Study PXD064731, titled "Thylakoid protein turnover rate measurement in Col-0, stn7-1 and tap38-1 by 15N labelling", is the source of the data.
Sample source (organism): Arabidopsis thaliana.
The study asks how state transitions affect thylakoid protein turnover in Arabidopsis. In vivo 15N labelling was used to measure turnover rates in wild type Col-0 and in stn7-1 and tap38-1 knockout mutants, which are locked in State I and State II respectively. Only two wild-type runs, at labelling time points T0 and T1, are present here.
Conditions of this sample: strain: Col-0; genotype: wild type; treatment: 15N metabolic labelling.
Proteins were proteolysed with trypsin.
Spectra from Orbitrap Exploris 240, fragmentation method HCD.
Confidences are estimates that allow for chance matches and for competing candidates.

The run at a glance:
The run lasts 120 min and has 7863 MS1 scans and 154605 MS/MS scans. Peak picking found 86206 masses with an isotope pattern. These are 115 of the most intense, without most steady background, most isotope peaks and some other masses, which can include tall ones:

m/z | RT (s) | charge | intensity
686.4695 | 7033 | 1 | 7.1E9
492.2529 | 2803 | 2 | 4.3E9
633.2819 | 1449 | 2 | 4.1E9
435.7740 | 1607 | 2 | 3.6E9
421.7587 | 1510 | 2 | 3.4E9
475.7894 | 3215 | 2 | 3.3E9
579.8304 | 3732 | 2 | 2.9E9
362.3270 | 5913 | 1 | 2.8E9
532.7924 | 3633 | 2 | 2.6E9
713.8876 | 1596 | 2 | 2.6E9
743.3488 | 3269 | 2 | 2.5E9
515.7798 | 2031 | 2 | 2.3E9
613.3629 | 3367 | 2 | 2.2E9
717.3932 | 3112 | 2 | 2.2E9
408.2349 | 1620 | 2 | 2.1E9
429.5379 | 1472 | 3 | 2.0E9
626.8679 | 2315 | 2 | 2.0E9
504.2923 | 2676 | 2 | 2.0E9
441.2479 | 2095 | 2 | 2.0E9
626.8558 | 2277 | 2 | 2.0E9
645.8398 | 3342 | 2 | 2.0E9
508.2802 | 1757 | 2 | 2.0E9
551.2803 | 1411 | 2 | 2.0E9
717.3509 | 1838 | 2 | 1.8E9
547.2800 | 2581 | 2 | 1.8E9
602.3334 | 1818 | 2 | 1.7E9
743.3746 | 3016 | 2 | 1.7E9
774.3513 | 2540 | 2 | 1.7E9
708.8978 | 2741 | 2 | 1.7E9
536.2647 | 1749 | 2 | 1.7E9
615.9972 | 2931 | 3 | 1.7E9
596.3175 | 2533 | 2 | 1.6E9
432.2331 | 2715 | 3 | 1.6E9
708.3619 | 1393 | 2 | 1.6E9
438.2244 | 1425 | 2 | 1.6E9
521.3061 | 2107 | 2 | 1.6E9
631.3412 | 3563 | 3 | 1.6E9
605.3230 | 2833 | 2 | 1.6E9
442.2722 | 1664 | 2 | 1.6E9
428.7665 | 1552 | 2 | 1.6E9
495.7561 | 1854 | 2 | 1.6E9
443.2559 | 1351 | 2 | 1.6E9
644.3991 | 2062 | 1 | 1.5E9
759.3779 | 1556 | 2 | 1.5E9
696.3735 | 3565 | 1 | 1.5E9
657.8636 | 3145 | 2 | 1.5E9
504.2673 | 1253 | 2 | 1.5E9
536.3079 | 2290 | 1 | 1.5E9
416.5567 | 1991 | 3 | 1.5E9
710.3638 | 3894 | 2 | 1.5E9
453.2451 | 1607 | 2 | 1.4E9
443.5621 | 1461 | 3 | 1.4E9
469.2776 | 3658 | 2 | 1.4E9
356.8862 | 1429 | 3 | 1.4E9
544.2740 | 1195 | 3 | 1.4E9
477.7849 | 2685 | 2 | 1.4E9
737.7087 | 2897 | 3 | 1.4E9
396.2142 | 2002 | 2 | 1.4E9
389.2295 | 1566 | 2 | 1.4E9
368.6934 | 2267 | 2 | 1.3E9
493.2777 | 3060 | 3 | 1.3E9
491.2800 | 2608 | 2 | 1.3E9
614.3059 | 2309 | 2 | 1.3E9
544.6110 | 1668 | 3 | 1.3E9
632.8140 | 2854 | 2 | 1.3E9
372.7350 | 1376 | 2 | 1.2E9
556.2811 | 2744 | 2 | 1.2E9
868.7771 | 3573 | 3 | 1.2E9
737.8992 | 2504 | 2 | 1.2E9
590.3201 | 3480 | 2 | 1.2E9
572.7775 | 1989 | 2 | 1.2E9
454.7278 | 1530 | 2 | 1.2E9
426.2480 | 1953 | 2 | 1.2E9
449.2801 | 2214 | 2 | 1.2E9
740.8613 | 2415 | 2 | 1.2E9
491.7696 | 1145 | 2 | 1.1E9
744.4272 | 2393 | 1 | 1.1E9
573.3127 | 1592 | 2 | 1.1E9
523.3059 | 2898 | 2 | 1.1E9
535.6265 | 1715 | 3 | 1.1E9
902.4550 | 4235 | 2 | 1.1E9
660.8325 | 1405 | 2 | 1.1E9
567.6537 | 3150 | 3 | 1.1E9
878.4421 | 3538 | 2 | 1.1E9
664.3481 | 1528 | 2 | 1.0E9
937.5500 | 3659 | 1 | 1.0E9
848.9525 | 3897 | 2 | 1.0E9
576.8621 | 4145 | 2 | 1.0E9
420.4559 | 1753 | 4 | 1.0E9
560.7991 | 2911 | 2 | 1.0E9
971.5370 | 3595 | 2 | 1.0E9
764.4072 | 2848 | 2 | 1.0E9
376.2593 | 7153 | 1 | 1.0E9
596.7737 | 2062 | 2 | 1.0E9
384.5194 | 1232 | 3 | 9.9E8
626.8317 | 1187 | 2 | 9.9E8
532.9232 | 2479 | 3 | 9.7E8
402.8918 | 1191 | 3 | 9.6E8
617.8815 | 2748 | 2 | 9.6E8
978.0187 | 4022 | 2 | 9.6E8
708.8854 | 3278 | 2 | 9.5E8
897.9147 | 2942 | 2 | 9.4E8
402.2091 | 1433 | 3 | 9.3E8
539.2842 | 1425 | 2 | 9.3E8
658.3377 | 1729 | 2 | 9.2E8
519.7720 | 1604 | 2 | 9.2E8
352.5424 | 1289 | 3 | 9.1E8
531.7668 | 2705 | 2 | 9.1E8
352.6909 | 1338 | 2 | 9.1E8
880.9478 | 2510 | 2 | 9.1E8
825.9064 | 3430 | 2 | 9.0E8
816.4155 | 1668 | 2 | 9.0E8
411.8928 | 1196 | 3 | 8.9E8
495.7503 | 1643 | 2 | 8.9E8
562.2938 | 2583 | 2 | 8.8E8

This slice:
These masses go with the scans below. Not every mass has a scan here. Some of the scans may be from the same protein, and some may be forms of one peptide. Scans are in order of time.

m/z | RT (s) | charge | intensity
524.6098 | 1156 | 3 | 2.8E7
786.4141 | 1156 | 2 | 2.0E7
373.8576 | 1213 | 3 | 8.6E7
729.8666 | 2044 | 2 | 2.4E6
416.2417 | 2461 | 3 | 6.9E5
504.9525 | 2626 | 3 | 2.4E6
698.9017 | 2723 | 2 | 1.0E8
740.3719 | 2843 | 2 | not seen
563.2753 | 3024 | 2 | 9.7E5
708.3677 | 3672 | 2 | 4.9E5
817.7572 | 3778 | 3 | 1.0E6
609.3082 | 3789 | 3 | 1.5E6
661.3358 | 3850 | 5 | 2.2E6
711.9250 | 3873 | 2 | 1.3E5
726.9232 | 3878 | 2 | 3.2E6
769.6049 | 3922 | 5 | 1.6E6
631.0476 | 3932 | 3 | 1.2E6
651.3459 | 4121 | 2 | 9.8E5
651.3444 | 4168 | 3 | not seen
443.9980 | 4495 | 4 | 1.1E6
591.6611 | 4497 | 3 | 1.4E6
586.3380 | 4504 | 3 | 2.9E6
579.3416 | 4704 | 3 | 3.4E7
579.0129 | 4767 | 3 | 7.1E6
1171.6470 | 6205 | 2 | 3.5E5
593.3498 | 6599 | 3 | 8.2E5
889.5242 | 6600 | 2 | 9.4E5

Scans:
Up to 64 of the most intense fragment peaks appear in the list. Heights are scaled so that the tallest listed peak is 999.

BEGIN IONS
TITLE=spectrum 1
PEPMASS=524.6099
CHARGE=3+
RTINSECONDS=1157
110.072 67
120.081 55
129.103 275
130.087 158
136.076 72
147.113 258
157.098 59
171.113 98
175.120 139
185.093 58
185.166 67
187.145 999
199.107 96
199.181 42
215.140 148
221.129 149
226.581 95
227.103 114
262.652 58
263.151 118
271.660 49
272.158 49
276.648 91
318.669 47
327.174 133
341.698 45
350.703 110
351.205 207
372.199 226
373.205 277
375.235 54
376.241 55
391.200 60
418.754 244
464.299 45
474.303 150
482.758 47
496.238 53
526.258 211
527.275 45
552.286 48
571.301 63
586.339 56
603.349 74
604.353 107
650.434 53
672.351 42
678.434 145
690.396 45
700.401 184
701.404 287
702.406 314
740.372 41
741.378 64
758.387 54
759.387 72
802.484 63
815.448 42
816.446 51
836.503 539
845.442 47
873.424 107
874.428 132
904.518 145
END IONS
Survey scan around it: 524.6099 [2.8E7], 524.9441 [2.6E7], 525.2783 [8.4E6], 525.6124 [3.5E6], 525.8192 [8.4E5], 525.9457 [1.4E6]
Sequence: RTNPTTSNPEVSIR (very strong)
Identified fragments: {"175.120": "y1", "276.648": "b5-H2O(2+)", "327.174": "b6-H2O(2+)", "341.698": "y6-H2O(2+)", "350.703": "y6(2+)", "372.199": "b3", "375.235": "y3", "474.303": "y4", "552.286": "y10(2+)", "603.349": "y5", "700.401": "y6", "740.372": "b7-H2O", "758.387": "b7"}

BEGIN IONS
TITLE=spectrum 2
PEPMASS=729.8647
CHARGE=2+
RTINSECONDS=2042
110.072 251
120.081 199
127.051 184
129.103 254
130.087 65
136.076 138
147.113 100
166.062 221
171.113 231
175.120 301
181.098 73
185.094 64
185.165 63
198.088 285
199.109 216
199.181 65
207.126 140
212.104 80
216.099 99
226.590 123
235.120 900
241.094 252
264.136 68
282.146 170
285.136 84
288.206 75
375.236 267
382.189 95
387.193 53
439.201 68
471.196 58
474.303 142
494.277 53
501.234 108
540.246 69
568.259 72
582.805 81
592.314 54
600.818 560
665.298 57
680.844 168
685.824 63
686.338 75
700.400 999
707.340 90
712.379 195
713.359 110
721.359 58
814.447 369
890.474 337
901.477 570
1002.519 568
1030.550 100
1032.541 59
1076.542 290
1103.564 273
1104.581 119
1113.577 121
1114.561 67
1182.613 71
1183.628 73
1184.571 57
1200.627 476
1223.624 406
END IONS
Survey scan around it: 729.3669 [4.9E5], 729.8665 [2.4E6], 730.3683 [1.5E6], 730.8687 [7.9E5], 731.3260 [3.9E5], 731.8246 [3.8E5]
Against scan 1, the neutral mass is about 113.09 Da lighter. Recurring here: that scan's y1, y3, y4 and y6.
Sequence: (carb)-TNPTTSNPEVSIR (strong)
Identified fragments: {"171.113": "internal PT-CO", "175.120": "y1", "181.098": "internal PT-H2O", "199.109": "internal PT", "212.104": "internal NP", "241.094": "b2-H2O", "288.206": "y2", "375.236": "y3", "439.201": "b4-H2O", "474.303": "y4", "501.234": "internal PTTSN", "540.246": "b5-H2O", "600.818": "y11(2+)", "700.400": "y6", "721.359": "precursor-NH3(2+)", "814.447": "y7", "901.477": "y8", "1002.519": "y9", "1103.564": "y10", "1182.613": "y11-H2O", "1200.627": "y11"}

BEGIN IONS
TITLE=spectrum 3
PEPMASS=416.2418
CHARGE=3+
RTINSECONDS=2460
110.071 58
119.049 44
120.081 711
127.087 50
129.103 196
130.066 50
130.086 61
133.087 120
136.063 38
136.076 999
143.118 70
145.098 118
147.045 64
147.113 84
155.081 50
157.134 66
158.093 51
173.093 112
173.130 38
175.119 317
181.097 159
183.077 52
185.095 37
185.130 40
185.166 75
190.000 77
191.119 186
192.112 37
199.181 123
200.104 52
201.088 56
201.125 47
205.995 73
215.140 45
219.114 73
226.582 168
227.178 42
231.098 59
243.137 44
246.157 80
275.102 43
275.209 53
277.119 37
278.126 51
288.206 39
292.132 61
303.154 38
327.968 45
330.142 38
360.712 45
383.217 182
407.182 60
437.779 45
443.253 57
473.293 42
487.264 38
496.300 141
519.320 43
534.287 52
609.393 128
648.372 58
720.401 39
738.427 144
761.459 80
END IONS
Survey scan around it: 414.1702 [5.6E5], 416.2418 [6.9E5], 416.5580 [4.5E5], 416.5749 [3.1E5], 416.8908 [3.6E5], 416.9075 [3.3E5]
Sequence: ATEALLEMLKK (strong)
Identified fragments: {"129.103": "y1-H2O", "130.086": "y1-NH3", "145.098": "a2", "147.113": "y1", "155.081": "b2-H2O", "173.093": "b2", "275.209": "y2", "437.779": "y7(2+)", "473.293": "y8(2+)", "648.372": "y5", "761.459": "y6"}

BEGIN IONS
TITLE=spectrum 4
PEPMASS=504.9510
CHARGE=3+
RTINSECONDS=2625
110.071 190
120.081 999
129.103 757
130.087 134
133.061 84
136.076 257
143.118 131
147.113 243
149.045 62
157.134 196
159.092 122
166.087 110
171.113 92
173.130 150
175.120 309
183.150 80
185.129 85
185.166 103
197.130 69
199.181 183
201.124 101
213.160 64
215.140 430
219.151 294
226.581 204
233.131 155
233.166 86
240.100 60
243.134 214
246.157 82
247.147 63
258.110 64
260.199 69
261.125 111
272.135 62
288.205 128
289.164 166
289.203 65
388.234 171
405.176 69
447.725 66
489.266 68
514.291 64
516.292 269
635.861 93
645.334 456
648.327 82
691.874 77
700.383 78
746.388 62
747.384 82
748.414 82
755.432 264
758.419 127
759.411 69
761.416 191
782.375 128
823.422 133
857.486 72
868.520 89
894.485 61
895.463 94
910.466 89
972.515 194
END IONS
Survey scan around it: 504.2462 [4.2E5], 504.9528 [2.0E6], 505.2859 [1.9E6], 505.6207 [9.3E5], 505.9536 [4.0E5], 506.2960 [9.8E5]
Sequence: LEGLKDVIEQVNR (very strong)
Identified fragments: {"175.120": "y1", "215.140": "a2", "243.134": "b2", "272.135": "y2-NH3", "289.164": "y2", "388.234": "y3", "516.292": "y4", "635.861": "y11(2+)", "645.334": "y5", "691.874": "y12-NH3(2+)", "700.383": "y12(2+)", "755.432": "b7", "758.419": "y6", "857.486": "y7", "868.520": "b8", "972.515": "y8"}

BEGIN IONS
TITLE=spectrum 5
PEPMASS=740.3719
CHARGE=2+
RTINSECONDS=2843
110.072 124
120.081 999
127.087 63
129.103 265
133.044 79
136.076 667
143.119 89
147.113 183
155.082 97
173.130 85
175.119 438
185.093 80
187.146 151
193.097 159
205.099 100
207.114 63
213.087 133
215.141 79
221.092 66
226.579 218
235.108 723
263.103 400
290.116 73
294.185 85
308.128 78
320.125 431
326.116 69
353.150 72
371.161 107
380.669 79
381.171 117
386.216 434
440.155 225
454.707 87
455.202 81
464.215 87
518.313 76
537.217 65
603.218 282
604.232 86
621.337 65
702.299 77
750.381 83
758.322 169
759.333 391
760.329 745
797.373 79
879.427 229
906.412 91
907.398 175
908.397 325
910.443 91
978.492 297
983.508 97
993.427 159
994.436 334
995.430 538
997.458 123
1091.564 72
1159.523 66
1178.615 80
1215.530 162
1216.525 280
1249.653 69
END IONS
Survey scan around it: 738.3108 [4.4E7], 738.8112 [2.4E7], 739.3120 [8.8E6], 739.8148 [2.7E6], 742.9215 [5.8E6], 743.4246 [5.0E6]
Sequence: ETASIVEEGEFLR (very strong)
Identified fragments: {"120.081": "immonium F", "175.119": "y1", "213.087": "b2-H2O", "371.161": "b4-H2O", "621.337": "y5", "750.381": "y6", "879.427": "y7", "978.492": "y8", "1091.564": "y9", "1178.615": "y10", "1249.653": "y11"}

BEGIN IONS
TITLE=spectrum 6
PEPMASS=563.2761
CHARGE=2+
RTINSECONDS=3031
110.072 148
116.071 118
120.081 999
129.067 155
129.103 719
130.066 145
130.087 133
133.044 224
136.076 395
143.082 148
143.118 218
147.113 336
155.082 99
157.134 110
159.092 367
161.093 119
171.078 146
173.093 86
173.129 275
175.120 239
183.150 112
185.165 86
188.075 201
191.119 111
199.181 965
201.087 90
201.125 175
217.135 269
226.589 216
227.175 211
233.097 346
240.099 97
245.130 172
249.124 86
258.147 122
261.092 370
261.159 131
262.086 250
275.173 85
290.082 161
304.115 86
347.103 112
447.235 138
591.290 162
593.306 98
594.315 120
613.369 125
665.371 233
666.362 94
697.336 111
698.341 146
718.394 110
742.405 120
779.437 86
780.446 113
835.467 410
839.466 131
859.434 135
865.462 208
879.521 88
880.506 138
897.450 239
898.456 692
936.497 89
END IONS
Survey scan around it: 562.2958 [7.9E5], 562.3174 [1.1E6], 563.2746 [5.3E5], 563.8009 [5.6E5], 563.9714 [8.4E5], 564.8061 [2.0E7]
Sequence: MEFASLWNK (very strong)
Identified fragments: {"120.081": "immonium F", "129.103": "y1-H2O", "130.087": "y1-NH3", "147.113": "y1", "159.092": "immonium W", "233.097": "a2", "261.092": "b2", "261.159": "y2", "447.235": "y3", "718.394": "y6", "865.462": "y7"}

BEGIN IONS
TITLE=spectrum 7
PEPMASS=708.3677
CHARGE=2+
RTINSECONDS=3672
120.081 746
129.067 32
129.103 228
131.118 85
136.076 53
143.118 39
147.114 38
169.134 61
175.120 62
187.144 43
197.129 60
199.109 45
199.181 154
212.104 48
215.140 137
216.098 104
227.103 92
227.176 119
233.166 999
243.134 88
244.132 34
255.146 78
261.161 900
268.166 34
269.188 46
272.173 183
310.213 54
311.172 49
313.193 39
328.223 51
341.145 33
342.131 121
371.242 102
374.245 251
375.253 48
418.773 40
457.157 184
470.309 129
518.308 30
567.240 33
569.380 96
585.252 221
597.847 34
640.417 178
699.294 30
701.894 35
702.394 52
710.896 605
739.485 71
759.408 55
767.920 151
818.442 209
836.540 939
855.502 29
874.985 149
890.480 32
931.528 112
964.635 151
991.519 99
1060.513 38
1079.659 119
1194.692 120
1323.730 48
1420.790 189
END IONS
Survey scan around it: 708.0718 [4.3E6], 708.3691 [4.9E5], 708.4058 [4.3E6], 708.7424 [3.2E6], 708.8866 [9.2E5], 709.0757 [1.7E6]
Sequence: LEIDTYYPVFR (strong)
Identified fragments: {"120.081": "immonium F", "136.076": "immonium Y", "175.120": "y1", "215.140": "a2", "243.134": "b2", "328.223": "a3", "518.308": "y4", "1060.513": "y8"}
Likely interfering peptide: LFLLTNPEDDKPVAVVVPR (3+, m/z 708.07): b2 261.161, y2 272.173, y3 371.242, b3 374.245, y4 470.309, y5 569.380, y6 640.417, y7 739.485, y8 836.540, y9 964.635, y10 1079.659, y11 1194.692, y12 1323.730

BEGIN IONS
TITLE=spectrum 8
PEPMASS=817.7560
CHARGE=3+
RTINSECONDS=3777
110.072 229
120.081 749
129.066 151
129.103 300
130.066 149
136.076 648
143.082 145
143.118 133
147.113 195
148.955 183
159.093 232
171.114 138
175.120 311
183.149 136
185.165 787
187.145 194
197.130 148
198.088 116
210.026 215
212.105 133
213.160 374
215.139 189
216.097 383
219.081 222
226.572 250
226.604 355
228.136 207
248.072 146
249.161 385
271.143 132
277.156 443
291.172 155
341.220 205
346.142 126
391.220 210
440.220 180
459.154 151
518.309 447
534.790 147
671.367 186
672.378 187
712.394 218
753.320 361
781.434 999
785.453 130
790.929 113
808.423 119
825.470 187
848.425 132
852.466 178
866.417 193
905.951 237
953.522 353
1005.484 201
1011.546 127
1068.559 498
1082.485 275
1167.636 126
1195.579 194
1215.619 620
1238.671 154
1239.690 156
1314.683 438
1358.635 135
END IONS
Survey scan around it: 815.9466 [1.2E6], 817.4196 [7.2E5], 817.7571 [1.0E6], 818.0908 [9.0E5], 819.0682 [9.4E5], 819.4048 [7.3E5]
Sequence: LVQTMDYATIVFDTAPTGHTLR isolated at M+1 (strong)
Identified fragments: {"110.072": "immonium H", "120.081": "immonium F", "136.076": "immonium Y", "175.120": "y1", "185.165": "a2", "187.145": "internal TI-CO", "197.130": "internal TI-H2O", "213.160": "b2", "215.139": "internal TI", "228.136": "internal VQ", "341.220": "b3", "391.220": "y7(2+)", "781.434": "y7", "852.466": "y8", "953.522": "y9", "1005.484": "b9-H2O", "1068.559": "y10", "1215.619": "y11", "1314.683": "y12"}

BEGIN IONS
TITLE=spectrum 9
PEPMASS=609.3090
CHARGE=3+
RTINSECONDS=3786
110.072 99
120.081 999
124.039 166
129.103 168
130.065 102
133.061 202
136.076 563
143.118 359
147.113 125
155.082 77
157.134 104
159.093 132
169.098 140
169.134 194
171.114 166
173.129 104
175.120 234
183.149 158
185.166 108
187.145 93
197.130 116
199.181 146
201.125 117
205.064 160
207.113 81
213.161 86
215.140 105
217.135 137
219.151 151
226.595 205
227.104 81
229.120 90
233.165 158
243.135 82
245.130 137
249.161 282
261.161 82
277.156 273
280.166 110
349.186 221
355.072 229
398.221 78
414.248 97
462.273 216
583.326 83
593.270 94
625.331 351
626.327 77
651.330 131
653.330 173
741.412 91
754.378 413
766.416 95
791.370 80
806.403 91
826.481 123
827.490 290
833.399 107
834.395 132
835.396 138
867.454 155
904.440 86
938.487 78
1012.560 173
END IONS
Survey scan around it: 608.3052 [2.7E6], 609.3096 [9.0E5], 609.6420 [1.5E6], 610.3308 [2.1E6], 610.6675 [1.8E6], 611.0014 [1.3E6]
Sequence: AVDQTFEPAIEYLSSR (very strong)
Identified fragments: {"120.081": "immonium F", "136.076": "immonium Y", "143.118": "a2", "171.114": "b2", "175.120": "y1", "245.130": "y2-NH3", "349.186": "y3", "462.273": "y4", "625.331": "y5", "754.378": "y6", "791.370": "b7", "867.454": "y7", "938.487": "y8"}

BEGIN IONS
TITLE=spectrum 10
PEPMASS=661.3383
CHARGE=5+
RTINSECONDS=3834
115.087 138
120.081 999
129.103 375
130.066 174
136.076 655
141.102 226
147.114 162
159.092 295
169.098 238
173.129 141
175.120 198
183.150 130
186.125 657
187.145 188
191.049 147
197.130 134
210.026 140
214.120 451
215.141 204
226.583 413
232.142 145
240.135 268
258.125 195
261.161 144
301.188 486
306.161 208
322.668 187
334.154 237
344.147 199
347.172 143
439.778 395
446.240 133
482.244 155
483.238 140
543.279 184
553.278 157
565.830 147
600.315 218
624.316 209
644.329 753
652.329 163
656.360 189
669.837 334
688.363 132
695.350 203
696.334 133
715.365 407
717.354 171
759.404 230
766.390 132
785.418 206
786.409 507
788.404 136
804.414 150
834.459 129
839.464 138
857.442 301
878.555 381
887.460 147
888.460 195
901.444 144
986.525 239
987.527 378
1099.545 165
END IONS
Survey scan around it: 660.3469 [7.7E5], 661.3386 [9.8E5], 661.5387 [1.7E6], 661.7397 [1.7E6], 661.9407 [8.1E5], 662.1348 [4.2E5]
Sequence: NVTDLIMNVGAGGGGGAPVAAAAPAAGGGAAAAPAAEEK (strong)
Identified fragments: {"129.103": "y1-H2O", "130.066": "y2-NH3(2+)", "147.114": "y1", "186.125": "a2", "214.120": "b2", "240.135": "internal AAP", "322.668": "y6(2+)", "543.279": "b5", "644.329": "y6", "656.360": "b6", "669.837": "y16(2+)", "715.365": "y7", "786.409": "y8", "857.442": "y9", "901.444": "b8", "1099.545": "y13"}

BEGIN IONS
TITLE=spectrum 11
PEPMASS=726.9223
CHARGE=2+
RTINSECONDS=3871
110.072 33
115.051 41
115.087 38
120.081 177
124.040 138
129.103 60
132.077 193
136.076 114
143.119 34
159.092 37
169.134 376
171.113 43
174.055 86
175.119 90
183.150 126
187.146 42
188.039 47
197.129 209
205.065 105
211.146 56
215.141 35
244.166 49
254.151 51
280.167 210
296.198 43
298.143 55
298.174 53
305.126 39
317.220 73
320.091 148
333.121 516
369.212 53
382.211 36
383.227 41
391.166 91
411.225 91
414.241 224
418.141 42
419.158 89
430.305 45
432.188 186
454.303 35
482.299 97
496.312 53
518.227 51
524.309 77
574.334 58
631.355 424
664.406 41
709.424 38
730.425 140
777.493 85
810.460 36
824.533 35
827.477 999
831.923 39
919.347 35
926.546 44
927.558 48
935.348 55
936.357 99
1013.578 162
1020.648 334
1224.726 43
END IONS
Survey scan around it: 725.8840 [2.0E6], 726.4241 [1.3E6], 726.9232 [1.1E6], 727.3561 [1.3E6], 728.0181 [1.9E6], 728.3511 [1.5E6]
Sequence: TGAPLSVPVGGATLGR (strong)
Identified fragments: {"175.119": "y1", "254.151": "internal PVG", "296.198": "internal VPV", "369.212": "internal APLS", "382.211": "internal PVGGA", "383.227": "internal SVPV", "414.241": "y9(2+)", "574.334": "y6", "631.355": "y7", "730.425": "y8", "827.477": "y9", "926.546": "y10", "1013.578": "y11"}

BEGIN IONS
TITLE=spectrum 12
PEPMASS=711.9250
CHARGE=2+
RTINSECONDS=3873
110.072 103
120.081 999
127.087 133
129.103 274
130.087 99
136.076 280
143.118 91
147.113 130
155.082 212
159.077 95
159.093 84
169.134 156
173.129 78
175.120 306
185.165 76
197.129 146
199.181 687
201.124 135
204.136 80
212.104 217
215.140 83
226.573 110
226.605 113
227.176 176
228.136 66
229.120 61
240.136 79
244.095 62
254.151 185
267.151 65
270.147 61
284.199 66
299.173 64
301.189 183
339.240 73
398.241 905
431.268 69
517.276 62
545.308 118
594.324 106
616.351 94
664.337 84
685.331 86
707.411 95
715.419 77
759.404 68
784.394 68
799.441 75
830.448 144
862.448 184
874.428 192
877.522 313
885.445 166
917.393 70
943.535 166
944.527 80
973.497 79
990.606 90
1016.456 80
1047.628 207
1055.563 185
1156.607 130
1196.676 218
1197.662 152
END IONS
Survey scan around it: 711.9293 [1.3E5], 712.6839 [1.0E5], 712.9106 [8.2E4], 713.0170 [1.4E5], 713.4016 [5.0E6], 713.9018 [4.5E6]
Sequence: IIGPVLDVAFPPGK (very strong)
Identified fragments: {"120.081": "immonium F", "127.087": "internal GP-CO", "129.103": "y1-H2O", "130.087": "y1-NH3", "147.113": "y1", "155.082": "internal GP", "169.134": "internal PV-CO", "197.129": "internal PV", "199.181": "a2", "201.124": "internal LD-CO", "204.136": "y2", "227.176": "b2", "229.120": "internal LD", "254.151": "internal GPV", "284.199": "b3", "301.189": "y3", "398.241": "y4", "545.308": "y5", "616.351": "y6", "715.419": "y7", "830.448": "y8", "943.535": "y9", "1196.676": "y12"}

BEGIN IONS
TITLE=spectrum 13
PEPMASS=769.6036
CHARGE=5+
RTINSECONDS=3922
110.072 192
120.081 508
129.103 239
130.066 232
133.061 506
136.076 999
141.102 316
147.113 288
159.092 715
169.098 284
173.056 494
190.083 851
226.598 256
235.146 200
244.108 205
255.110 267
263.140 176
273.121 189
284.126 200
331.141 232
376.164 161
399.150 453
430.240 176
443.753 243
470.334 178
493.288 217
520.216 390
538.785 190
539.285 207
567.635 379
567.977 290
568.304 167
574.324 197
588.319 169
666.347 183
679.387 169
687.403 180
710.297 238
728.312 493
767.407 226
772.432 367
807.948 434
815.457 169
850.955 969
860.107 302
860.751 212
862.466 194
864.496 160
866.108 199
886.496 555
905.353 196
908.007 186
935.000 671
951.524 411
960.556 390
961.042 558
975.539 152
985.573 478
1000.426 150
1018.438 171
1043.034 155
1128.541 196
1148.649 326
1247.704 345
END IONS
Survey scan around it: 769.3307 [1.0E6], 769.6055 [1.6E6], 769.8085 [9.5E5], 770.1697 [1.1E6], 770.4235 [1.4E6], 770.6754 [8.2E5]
Sequence: KGSITSIQAVYVPADDLTDPAPATTFAHLDATTVLSR isolated at M+1 (strong)
Identified fragments: {"110.072": "immonium H", "120.081": "immonium F", "136.076": "immonium Y", "169.098": "b2-NH3", "235.146": "b5-H2O(2+)", "284.126": "internal PAD", "399.150": "internal PADD", "443.753": "b9(2+)", "493.288": "b10(2+)", "539.285": "internal PAPATT", "567.635": "y16(3+)", "574.324": "b6", "687.403": "b7", "815.457": "b8", "850.955": "y16(2+)", "862.466": "y8", "866.108": "y25(3+)", "886.496": "b9", "935.000": "y18(2+)", "975.539": "y9", "985.573": "b10", "1043.034": "y20(2+)", "1148.649": "b11", "1247.704": "b12"}

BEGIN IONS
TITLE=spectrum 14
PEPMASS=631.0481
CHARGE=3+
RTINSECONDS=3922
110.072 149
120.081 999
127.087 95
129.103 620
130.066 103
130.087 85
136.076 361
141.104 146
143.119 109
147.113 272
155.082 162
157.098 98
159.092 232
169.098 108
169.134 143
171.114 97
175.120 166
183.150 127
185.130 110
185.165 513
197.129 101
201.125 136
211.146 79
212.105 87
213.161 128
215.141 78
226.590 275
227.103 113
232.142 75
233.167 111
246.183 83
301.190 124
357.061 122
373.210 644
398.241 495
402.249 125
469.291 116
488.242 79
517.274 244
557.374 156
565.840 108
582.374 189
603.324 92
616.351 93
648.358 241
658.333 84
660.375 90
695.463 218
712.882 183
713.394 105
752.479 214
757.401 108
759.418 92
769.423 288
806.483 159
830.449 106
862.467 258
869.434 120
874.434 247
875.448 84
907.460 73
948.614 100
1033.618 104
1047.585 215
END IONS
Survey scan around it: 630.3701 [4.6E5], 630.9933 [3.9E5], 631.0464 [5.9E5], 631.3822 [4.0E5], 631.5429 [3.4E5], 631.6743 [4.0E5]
Against scan 12, the neutral mass is about 468.29 Da heavier. Shared peaks include scan 12's y1, y3, y4, y6 and y8. Shifted by that mass: that scan's b2 to 695.463 (b6 here), b3 to 752.479 (b7 here).
Sequence: RIAQIIGPVLDVAFPPGK (very strong)
Identified fragments: {"120.081": "immonium F", "127.087": "b2-NH3(2+)", "129.103": "y1-H2O", "130.087": "y1-NH3", "147.113": "y1", "301.190": "y3", "398.241": "y4", "469.291": "b4", "582.374": "b5", "616.351": "y6", "695.463": "b6", "752.479": "b7", "830.449": "y8", "948.614": "b9"}

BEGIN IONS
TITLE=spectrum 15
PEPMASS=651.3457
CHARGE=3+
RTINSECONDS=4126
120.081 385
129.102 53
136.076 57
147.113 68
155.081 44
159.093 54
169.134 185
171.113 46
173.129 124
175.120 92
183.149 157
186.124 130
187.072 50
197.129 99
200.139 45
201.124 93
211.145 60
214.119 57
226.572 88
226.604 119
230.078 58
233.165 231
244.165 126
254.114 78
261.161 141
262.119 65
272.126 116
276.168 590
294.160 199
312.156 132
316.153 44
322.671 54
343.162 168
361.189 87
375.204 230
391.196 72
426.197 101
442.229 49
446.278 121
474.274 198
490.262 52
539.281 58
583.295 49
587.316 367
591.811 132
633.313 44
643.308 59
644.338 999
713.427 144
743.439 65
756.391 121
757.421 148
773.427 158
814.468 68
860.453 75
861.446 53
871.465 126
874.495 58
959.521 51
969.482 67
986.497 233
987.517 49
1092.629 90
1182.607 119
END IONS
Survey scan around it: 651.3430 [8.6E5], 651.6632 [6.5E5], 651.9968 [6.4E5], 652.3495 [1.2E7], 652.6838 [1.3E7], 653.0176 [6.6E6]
Sequence: none found

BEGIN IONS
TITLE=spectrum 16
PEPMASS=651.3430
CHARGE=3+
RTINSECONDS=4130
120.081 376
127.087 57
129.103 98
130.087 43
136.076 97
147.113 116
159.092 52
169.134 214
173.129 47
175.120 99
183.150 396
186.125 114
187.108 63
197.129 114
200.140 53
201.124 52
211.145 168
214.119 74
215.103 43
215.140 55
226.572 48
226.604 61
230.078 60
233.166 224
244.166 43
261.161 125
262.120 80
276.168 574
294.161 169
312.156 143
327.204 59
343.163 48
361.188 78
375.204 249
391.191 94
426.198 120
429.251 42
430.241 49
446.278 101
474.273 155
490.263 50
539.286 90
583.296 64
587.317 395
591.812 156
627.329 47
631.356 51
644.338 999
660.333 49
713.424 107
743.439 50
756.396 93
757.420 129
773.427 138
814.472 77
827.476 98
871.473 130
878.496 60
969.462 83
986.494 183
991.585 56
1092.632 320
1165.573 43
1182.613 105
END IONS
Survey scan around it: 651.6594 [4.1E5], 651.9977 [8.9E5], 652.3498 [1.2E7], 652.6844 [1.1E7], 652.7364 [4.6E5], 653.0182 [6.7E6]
Sequence: no peptide assigned

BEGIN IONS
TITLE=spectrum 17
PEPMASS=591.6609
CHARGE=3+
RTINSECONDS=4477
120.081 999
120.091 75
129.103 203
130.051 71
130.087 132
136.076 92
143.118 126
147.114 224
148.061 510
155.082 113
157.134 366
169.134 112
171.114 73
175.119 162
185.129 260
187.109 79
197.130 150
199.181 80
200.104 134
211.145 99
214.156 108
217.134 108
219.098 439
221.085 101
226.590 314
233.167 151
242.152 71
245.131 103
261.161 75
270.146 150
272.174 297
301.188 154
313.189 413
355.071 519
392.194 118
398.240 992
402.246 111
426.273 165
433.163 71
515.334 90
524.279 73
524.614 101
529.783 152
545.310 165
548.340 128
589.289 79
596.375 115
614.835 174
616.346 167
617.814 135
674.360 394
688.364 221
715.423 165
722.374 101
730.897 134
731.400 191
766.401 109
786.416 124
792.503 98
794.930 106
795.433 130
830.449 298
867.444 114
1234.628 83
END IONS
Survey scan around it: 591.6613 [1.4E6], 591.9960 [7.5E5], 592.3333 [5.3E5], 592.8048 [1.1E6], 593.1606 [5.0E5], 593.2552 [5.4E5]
Compared with scan 14, this peptide measures about 118.16 Da lighter. Shared peaks include that scan's y1, y3, y4 and y6.
Sequence: IAQIIGPVLDVAFPPGK + a calcium ion in place of two protons (+37.947 Da) (site open) (strong)
Identified fragments: {"120.081": "immonium F", "129.103": "y1-H2O", "130.087": "y1-NH3", "143.118": "internal IG-CO", "147.114": "y1", "155.082": "internal GP", "157.134": "a2", "169.134": "internal PV-CO", "171.114": "internal IG", "185.129": "b2", "187.109": "y2-NH3", "197.130": "internal PV", "200.104": "internal AQ", "214.156": "internal QI-CO", "217.134": "internal FP-CO", "242.152": "internal QI", "245.131": "internal FP", "301.188": "y3", "313.189": "b3", "398.240": "y4", "426.273": "b4", "545.310": "y5", "596.375": "b6", "616.346": "y6", "617.814": "y12(2+)", "674.360": "y13(2+)", "715.423": "y7", "722.374": "y14-NH3(2+)", "730.897": "y14(2+)", "731.400": "y14(2+)+i", "786.416": "y15-NH3(2+)", "792.503": "b8", "794.930": "y15(2+)", "795.433": "y15(2+)+i", "830.449": "y16(2+)", "1234.628": "y12"}

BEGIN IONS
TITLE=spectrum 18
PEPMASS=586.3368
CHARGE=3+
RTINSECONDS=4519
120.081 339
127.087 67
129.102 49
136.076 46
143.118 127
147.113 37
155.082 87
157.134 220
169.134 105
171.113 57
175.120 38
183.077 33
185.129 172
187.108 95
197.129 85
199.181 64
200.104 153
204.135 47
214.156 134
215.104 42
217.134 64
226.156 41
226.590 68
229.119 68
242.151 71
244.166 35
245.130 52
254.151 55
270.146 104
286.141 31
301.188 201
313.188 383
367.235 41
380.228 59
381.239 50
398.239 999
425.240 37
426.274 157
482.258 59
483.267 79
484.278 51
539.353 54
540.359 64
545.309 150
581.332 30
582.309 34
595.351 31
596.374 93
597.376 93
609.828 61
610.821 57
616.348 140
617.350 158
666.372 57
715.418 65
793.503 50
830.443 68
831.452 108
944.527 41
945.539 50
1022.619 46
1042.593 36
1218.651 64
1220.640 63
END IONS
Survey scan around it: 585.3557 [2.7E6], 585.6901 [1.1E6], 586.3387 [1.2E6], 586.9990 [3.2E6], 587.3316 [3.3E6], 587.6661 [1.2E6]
Relative to scan 17, this peptide measures about 15.97 Da lighter. Recurring here: scan 17's b4, b6, y1, y3, y4, y5, y6 and y7. Moved by the same mass, divided by the ion's charge: scan 17's y12 to 1218.651, y12(2+) to 609.828, y13(2+) to 666.372.
Sequence: IAQIIGPVLDVAFPPGK + a sodium ion in place of a proton (+21.982 Da) (site open) (strong)
Identified fragments: {"120.081": "immonium F", "127.087": "internal GP-CO", "129.102": "y1-H2O", "143.118": "internal IG-CO", "147.113": "y1", "155.082": "internal GP", "157.134": "a2", "169.134": "internal PV-CO", "171.113": "internal IG", "185.129": "b2", "187.108": "y2-NH3", "197.129": "internal PV", "200.104": "internal AQ", "204.135": "y2", "214.156": "internal QI-CO", "217.134": "internal FP-CO", "242.151": "internal QI", "245.130": "internal FP", "254.151": "internal GPV", "301.188": "y3", "313.188": "b3", "367.235": "internal IGPV", "380.228": "y4-H2O", "398.239": "y4", "426.274": "b4", "539.353": "b5", "545.309": "y5", "596.374": "b6", "609.828": "y12(2+)", "616.348": "y6", "666.372": "y13(2+)", "715.418": "y7", "1042.593": "b10", "1218.651": "y12"}

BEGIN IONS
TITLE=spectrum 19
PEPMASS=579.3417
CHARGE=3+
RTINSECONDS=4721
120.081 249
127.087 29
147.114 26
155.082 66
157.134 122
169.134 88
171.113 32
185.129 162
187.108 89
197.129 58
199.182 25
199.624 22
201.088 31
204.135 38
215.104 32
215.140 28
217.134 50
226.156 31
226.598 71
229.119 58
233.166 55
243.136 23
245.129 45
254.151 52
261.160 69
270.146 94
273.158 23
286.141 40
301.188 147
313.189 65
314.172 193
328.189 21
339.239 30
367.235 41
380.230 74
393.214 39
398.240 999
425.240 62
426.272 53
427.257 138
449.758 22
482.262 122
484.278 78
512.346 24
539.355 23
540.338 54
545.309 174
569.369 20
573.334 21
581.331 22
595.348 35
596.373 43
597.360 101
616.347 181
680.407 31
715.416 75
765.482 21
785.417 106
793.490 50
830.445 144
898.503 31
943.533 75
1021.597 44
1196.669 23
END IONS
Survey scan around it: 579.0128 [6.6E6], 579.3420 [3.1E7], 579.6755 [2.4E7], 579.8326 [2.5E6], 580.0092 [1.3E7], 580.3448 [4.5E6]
Relative to scan 18, this peptide measures about 20.99 Da lighter. Shared peaks include that scan's b2, y1, y2, y3, y4, y5, y6 and y7. Shifted by that mass: scan 18's b10 to 1021.597.
Sequence: IAQ(deam)IIGPVLDVAFPPGK (strong)
Identified fragments: {"120.081": "immonium F", "127.087": "internal GP-CO", "147.114": "y1", "155.082": "internal GP", "157.134": "a2", "169.134": "internal PV-CO", "171.113": "internal IG", "185.129": "b2", "187.108": "y2-NH3", "197.129": "internal PV", "199.624": "y4(2+)", "201.088": "internal AQ(deam)", "204.135": "y2", "215.104": "internal DV", "215.140": "internal Q(deam)I-CO", "217.134": "internal FP-CO", "229.119": "internal LD", "243.136": "internal Q(deam)I", "245.129": "internal FP", "254.151": "internal GPV", "273.158": "y5(2+)", "286.141": "internal DVA", "301.188": "y3", "314.172": "b3", "328.189": "internal VLD", "367.235": "internal IGPV", "380.230": "y4-H2O", "398.240": "y4", "425.240": "internal PVLD", "427.257": "b4", "512.346": "a5", "540.338": "b5", "545.309": "y5", "569.369": "a6", "573.334": "precursor-H2O(3+)", "595.348": "internal PVLDVA", "597.360": "b6", "616.347": "y6", "715.416": "y7", "793.490": "b8", "830.445": "y8", "943.533": "y9", "1021.597": "b10", "1196.669": "y12"}

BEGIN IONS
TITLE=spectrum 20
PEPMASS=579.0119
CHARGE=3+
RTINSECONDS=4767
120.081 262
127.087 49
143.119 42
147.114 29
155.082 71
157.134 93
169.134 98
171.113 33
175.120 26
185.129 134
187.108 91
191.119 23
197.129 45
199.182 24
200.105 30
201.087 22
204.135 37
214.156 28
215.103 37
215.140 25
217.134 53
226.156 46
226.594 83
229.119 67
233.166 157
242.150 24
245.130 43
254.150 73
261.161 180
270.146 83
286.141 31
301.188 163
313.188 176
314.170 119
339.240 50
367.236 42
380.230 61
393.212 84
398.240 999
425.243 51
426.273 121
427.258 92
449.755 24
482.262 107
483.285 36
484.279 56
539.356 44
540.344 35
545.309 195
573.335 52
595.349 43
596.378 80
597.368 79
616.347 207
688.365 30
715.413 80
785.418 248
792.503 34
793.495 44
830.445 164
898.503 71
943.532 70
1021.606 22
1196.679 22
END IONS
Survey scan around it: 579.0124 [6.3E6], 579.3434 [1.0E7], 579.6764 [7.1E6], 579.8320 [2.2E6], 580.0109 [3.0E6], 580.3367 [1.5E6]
Compared with scan 19, the neutral mass is about 0.99 Da lighter. The peaks in common include scan 19's y3, y4, y5, y6, y7, y8, y9 and y12. Moved by the same mass: that scan's b3 to 313.188, b4 to 426.273, b5 to 539.356, b6 to 596.378, b8 to 792.503.
Sequence: IAQIIGPVLDVAFPPGK (very strong)
Identified fragments: {"120.081": "immonium F", "127.087": "internal GP-CO", "143.119": "internal IG-CO", "147.114": "y1", "155.082": "internal GP", "157.134": "a2", "169.134": "internal PV-CO", "171.113": "internal IG", "185.129": "b2", "187.108": "y2-NH3", "197.129": "internal PV", "200.105": "internal AQ", "204.135": "y2", "214.156": "internal QI-CO", "215.103": "internal DV", "217.134": "internal FP-CO", "229.119": "internal LD", "242.150": "internal QI", "245.130": "internal FP", "254.150": "internal GPV", "286.141": "internal DVA", "301.188": "y3", "313.188": "b3", "367.236": "internal IGPV", "380.230": "y4-H2O", "398.240": "y4", "425.243": "internal PVLD", "426.273": "b4", "427.258": "internal VLDV", "539.356": "b5", "545.309": "y5", "573.335": "precursor-NH3(3+)", "595.349": "internal PVLDVA", "596.378": "b6", "616.347": "y6", "715.413": "y7", "792.503": "b8", "830.445": "y8", "943.532": "y9", "1196.679": "y12"}

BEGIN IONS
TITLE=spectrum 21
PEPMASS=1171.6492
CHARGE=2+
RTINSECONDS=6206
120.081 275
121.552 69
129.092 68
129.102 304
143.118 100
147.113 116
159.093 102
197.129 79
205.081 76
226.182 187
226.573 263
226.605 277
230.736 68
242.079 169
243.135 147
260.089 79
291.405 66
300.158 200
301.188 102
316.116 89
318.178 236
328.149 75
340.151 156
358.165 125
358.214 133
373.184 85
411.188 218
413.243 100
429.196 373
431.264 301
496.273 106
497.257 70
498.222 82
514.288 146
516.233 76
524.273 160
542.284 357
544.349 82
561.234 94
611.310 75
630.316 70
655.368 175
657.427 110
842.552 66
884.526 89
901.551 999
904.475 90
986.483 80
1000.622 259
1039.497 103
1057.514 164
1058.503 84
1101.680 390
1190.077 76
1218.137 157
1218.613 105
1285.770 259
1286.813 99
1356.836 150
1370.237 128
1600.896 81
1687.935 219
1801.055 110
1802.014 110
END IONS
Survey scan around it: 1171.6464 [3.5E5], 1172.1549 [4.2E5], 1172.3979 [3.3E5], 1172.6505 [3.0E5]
Sequence: ELDALLSDEALATVPFLILGNK (very strong)
Identified fragments: {"120.081": "immonium F", "129.102": "y1-H2O", "147.113": "y1", "197.129": "internal VP", "243.135": "b2", "300.158": "internal LDA", "316.116": "internal DEA", "318.178": "y3", "340.151": "b3-H2O", "358.165": "b3", "358.214": "internal PFL", "411.188": "b4-H2O", "413.243": "internal LDAL", "429.196": "b4", "431.264": "y4", "514.288": "a5", "524.273": "b5-H2O", "542.284": "b5", "544.349": "y5", "655.368": "b6", "657.427": "y6", "884.526": "y8-NH3", "901.551": "y8", "986.483": "b9", "1000.622": "y9", "1039.497": "b10-H2O", "1057.514": "b10", "1101.680": "y10", "1285.770": "y12", "1356.836": "y13", "1600.896": "y15", "1687.935": "y16"}

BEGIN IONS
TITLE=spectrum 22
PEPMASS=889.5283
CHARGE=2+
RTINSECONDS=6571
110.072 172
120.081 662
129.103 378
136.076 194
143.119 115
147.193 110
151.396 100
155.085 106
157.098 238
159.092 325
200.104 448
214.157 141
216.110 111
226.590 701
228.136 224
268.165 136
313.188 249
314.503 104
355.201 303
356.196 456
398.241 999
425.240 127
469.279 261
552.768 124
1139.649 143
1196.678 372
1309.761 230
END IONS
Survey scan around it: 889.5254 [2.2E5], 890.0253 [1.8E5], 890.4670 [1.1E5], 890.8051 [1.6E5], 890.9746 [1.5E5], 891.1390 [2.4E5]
Sequence: (carb)-IAQIIGPVLDVAFPPGK (very weak)
Identified fragments: {"120.081": "immonium F", "129.103": "a1", "157.098": "b1", "200.104": "internal AQ", "228.136": "b2", "268.165": "internal IGP", "313.188": "internal AQI", "356.196": "b3", "398.241": "y4", "425.240": "internal PVLD", "469.279": "b4", "1139.649": "y11", "1196.678": "y12", "1309.761": "y13"}

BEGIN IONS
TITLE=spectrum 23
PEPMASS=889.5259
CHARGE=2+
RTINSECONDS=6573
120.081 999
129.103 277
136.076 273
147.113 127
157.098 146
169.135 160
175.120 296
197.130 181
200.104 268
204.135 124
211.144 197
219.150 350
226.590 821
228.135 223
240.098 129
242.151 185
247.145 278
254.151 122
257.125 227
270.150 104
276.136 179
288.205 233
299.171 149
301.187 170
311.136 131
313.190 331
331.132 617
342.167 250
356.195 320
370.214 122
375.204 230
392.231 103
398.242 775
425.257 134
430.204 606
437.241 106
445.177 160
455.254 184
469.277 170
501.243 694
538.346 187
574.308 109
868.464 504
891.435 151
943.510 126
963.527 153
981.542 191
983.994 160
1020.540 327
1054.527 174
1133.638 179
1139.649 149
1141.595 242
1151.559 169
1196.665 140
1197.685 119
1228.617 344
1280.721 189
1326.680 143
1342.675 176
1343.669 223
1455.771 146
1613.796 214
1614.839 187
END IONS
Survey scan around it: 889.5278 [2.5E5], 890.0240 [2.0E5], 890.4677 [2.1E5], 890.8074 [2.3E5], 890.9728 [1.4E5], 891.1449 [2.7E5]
Against scan 20, this peptide measures about 43.02 Da heavier. Recurring here: that scan's y1, y2, y3, y4 and y12.
Sequence: (carb)-IAQIIGPVLDVAFPPGK (strong)
Identified fragments: {"120.081": "immonium F", "129.103": "a1", "147.113": "y1", "157.098": "b1", "204.135": "y2", "228.135": "b2", "254.151": "internal GPV", "301.187": "y3", "313.190": "internal AQI", "356.195": "b3", "398.242": "y4", "469.277": "b4", "1139.649": "y11", "1196.665": "y12"}

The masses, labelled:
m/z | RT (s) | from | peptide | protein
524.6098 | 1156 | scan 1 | RTNPTTSNPEVSIR | atpB
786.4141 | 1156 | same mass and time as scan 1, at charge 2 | RTNPTTSNPEVSIR | atpB
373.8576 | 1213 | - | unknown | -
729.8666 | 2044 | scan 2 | (carb)-TNPTTSNPEVSIR | atpB
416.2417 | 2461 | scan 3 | ATEALLEMLKK | At4g35850
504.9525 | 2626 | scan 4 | LEGLKDVIEQVNR | GET3A
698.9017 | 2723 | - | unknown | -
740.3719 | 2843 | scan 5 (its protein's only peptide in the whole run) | ETASIVEEGEFLR | Uncharacterized protein (A0A5S9XQL1) (rests on one peptide)
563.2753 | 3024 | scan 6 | MEFASLWNK | hypothetical protein (A0A7G2EEJ6)
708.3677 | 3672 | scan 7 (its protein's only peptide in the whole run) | LEIDTYYPVFR | Transmembrane/coiled-coil protein (DUF726) (B3H797) (rests on one peptide)
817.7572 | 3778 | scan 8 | LVQTMDYATIVFDTAPTGHTLR isolated at M+1 | GET3A
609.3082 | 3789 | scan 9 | AVDQTFEPAIEYLSSR | hypothetical protein (A0A7G2EEJ6)
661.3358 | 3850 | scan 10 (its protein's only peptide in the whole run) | NVTDLIMNVGAGGGGGAPVAAAAPAAGGGAAAAPAAEEK | RPP1A (rests on one peptide)
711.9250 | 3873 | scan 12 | IIGPVLDVAFPPGK | atpB
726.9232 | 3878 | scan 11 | TGAPLSVPVGGATLGR | a variant or close relative of atpB
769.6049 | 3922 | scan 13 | KGSITSIQAVYVPADDLTDPAPATTFAHLDATTVLSR isolated at M+1 | atpB
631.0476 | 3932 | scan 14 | RIAQIIGPVLDVAFPPGK | atpB
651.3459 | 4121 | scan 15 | unknown | -
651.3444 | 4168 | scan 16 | unknown | -
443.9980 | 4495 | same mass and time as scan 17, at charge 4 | IAQIIGPVLDVAFPPGK with a calcium ion in place of two protons (+37.947 Da) (unlocalised) | atpB
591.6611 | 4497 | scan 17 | IAQIIGPVLDVAFPPGK, carrying a calcium ion in place of two protons (+37.947 Da) at an undetermined site | atpB
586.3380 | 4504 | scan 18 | IAQIIGPVLDVAFPPGK and a sodium ion in place of a proton (+21.982 Da), position not fixed by the fragments | atpB
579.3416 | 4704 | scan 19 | IAQ(deam)IIGPVLDVAFPPGK | atpB
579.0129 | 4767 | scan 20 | IAQIIGPVLDVAFPPGK | atpB
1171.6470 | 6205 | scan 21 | ELDALLSDEALATVPFLILGNK | SAR1B
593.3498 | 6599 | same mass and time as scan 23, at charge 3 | (carb)-IAQIIGPVLDVAFPPGK | atpB
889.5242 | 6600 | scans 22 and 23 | (carb)-IAQIIGPVLDVAFPPGK | atpB

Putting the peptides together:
- Scans 1, 2, 11, 12, 13, 14, 17, 18, 19, 20 and 23: 7 peptides of ATP synthase subunit beta, chloroplastic (atpB, P19366) or of its close relatives. Scan 22 may belong here too.
- Scans 4 and 8: 2 peptides of ATPase GET3A (GET3A, Q949M9). These scans cover residues 128-149 and 197-209 of its 353 residues.
- Scans 6 and 9: 2 peptides of hypothetical protein (AT9943_LOCUS7923, A0A7G2EEJ6). These scans cover residues 959-983 of its 985 residues.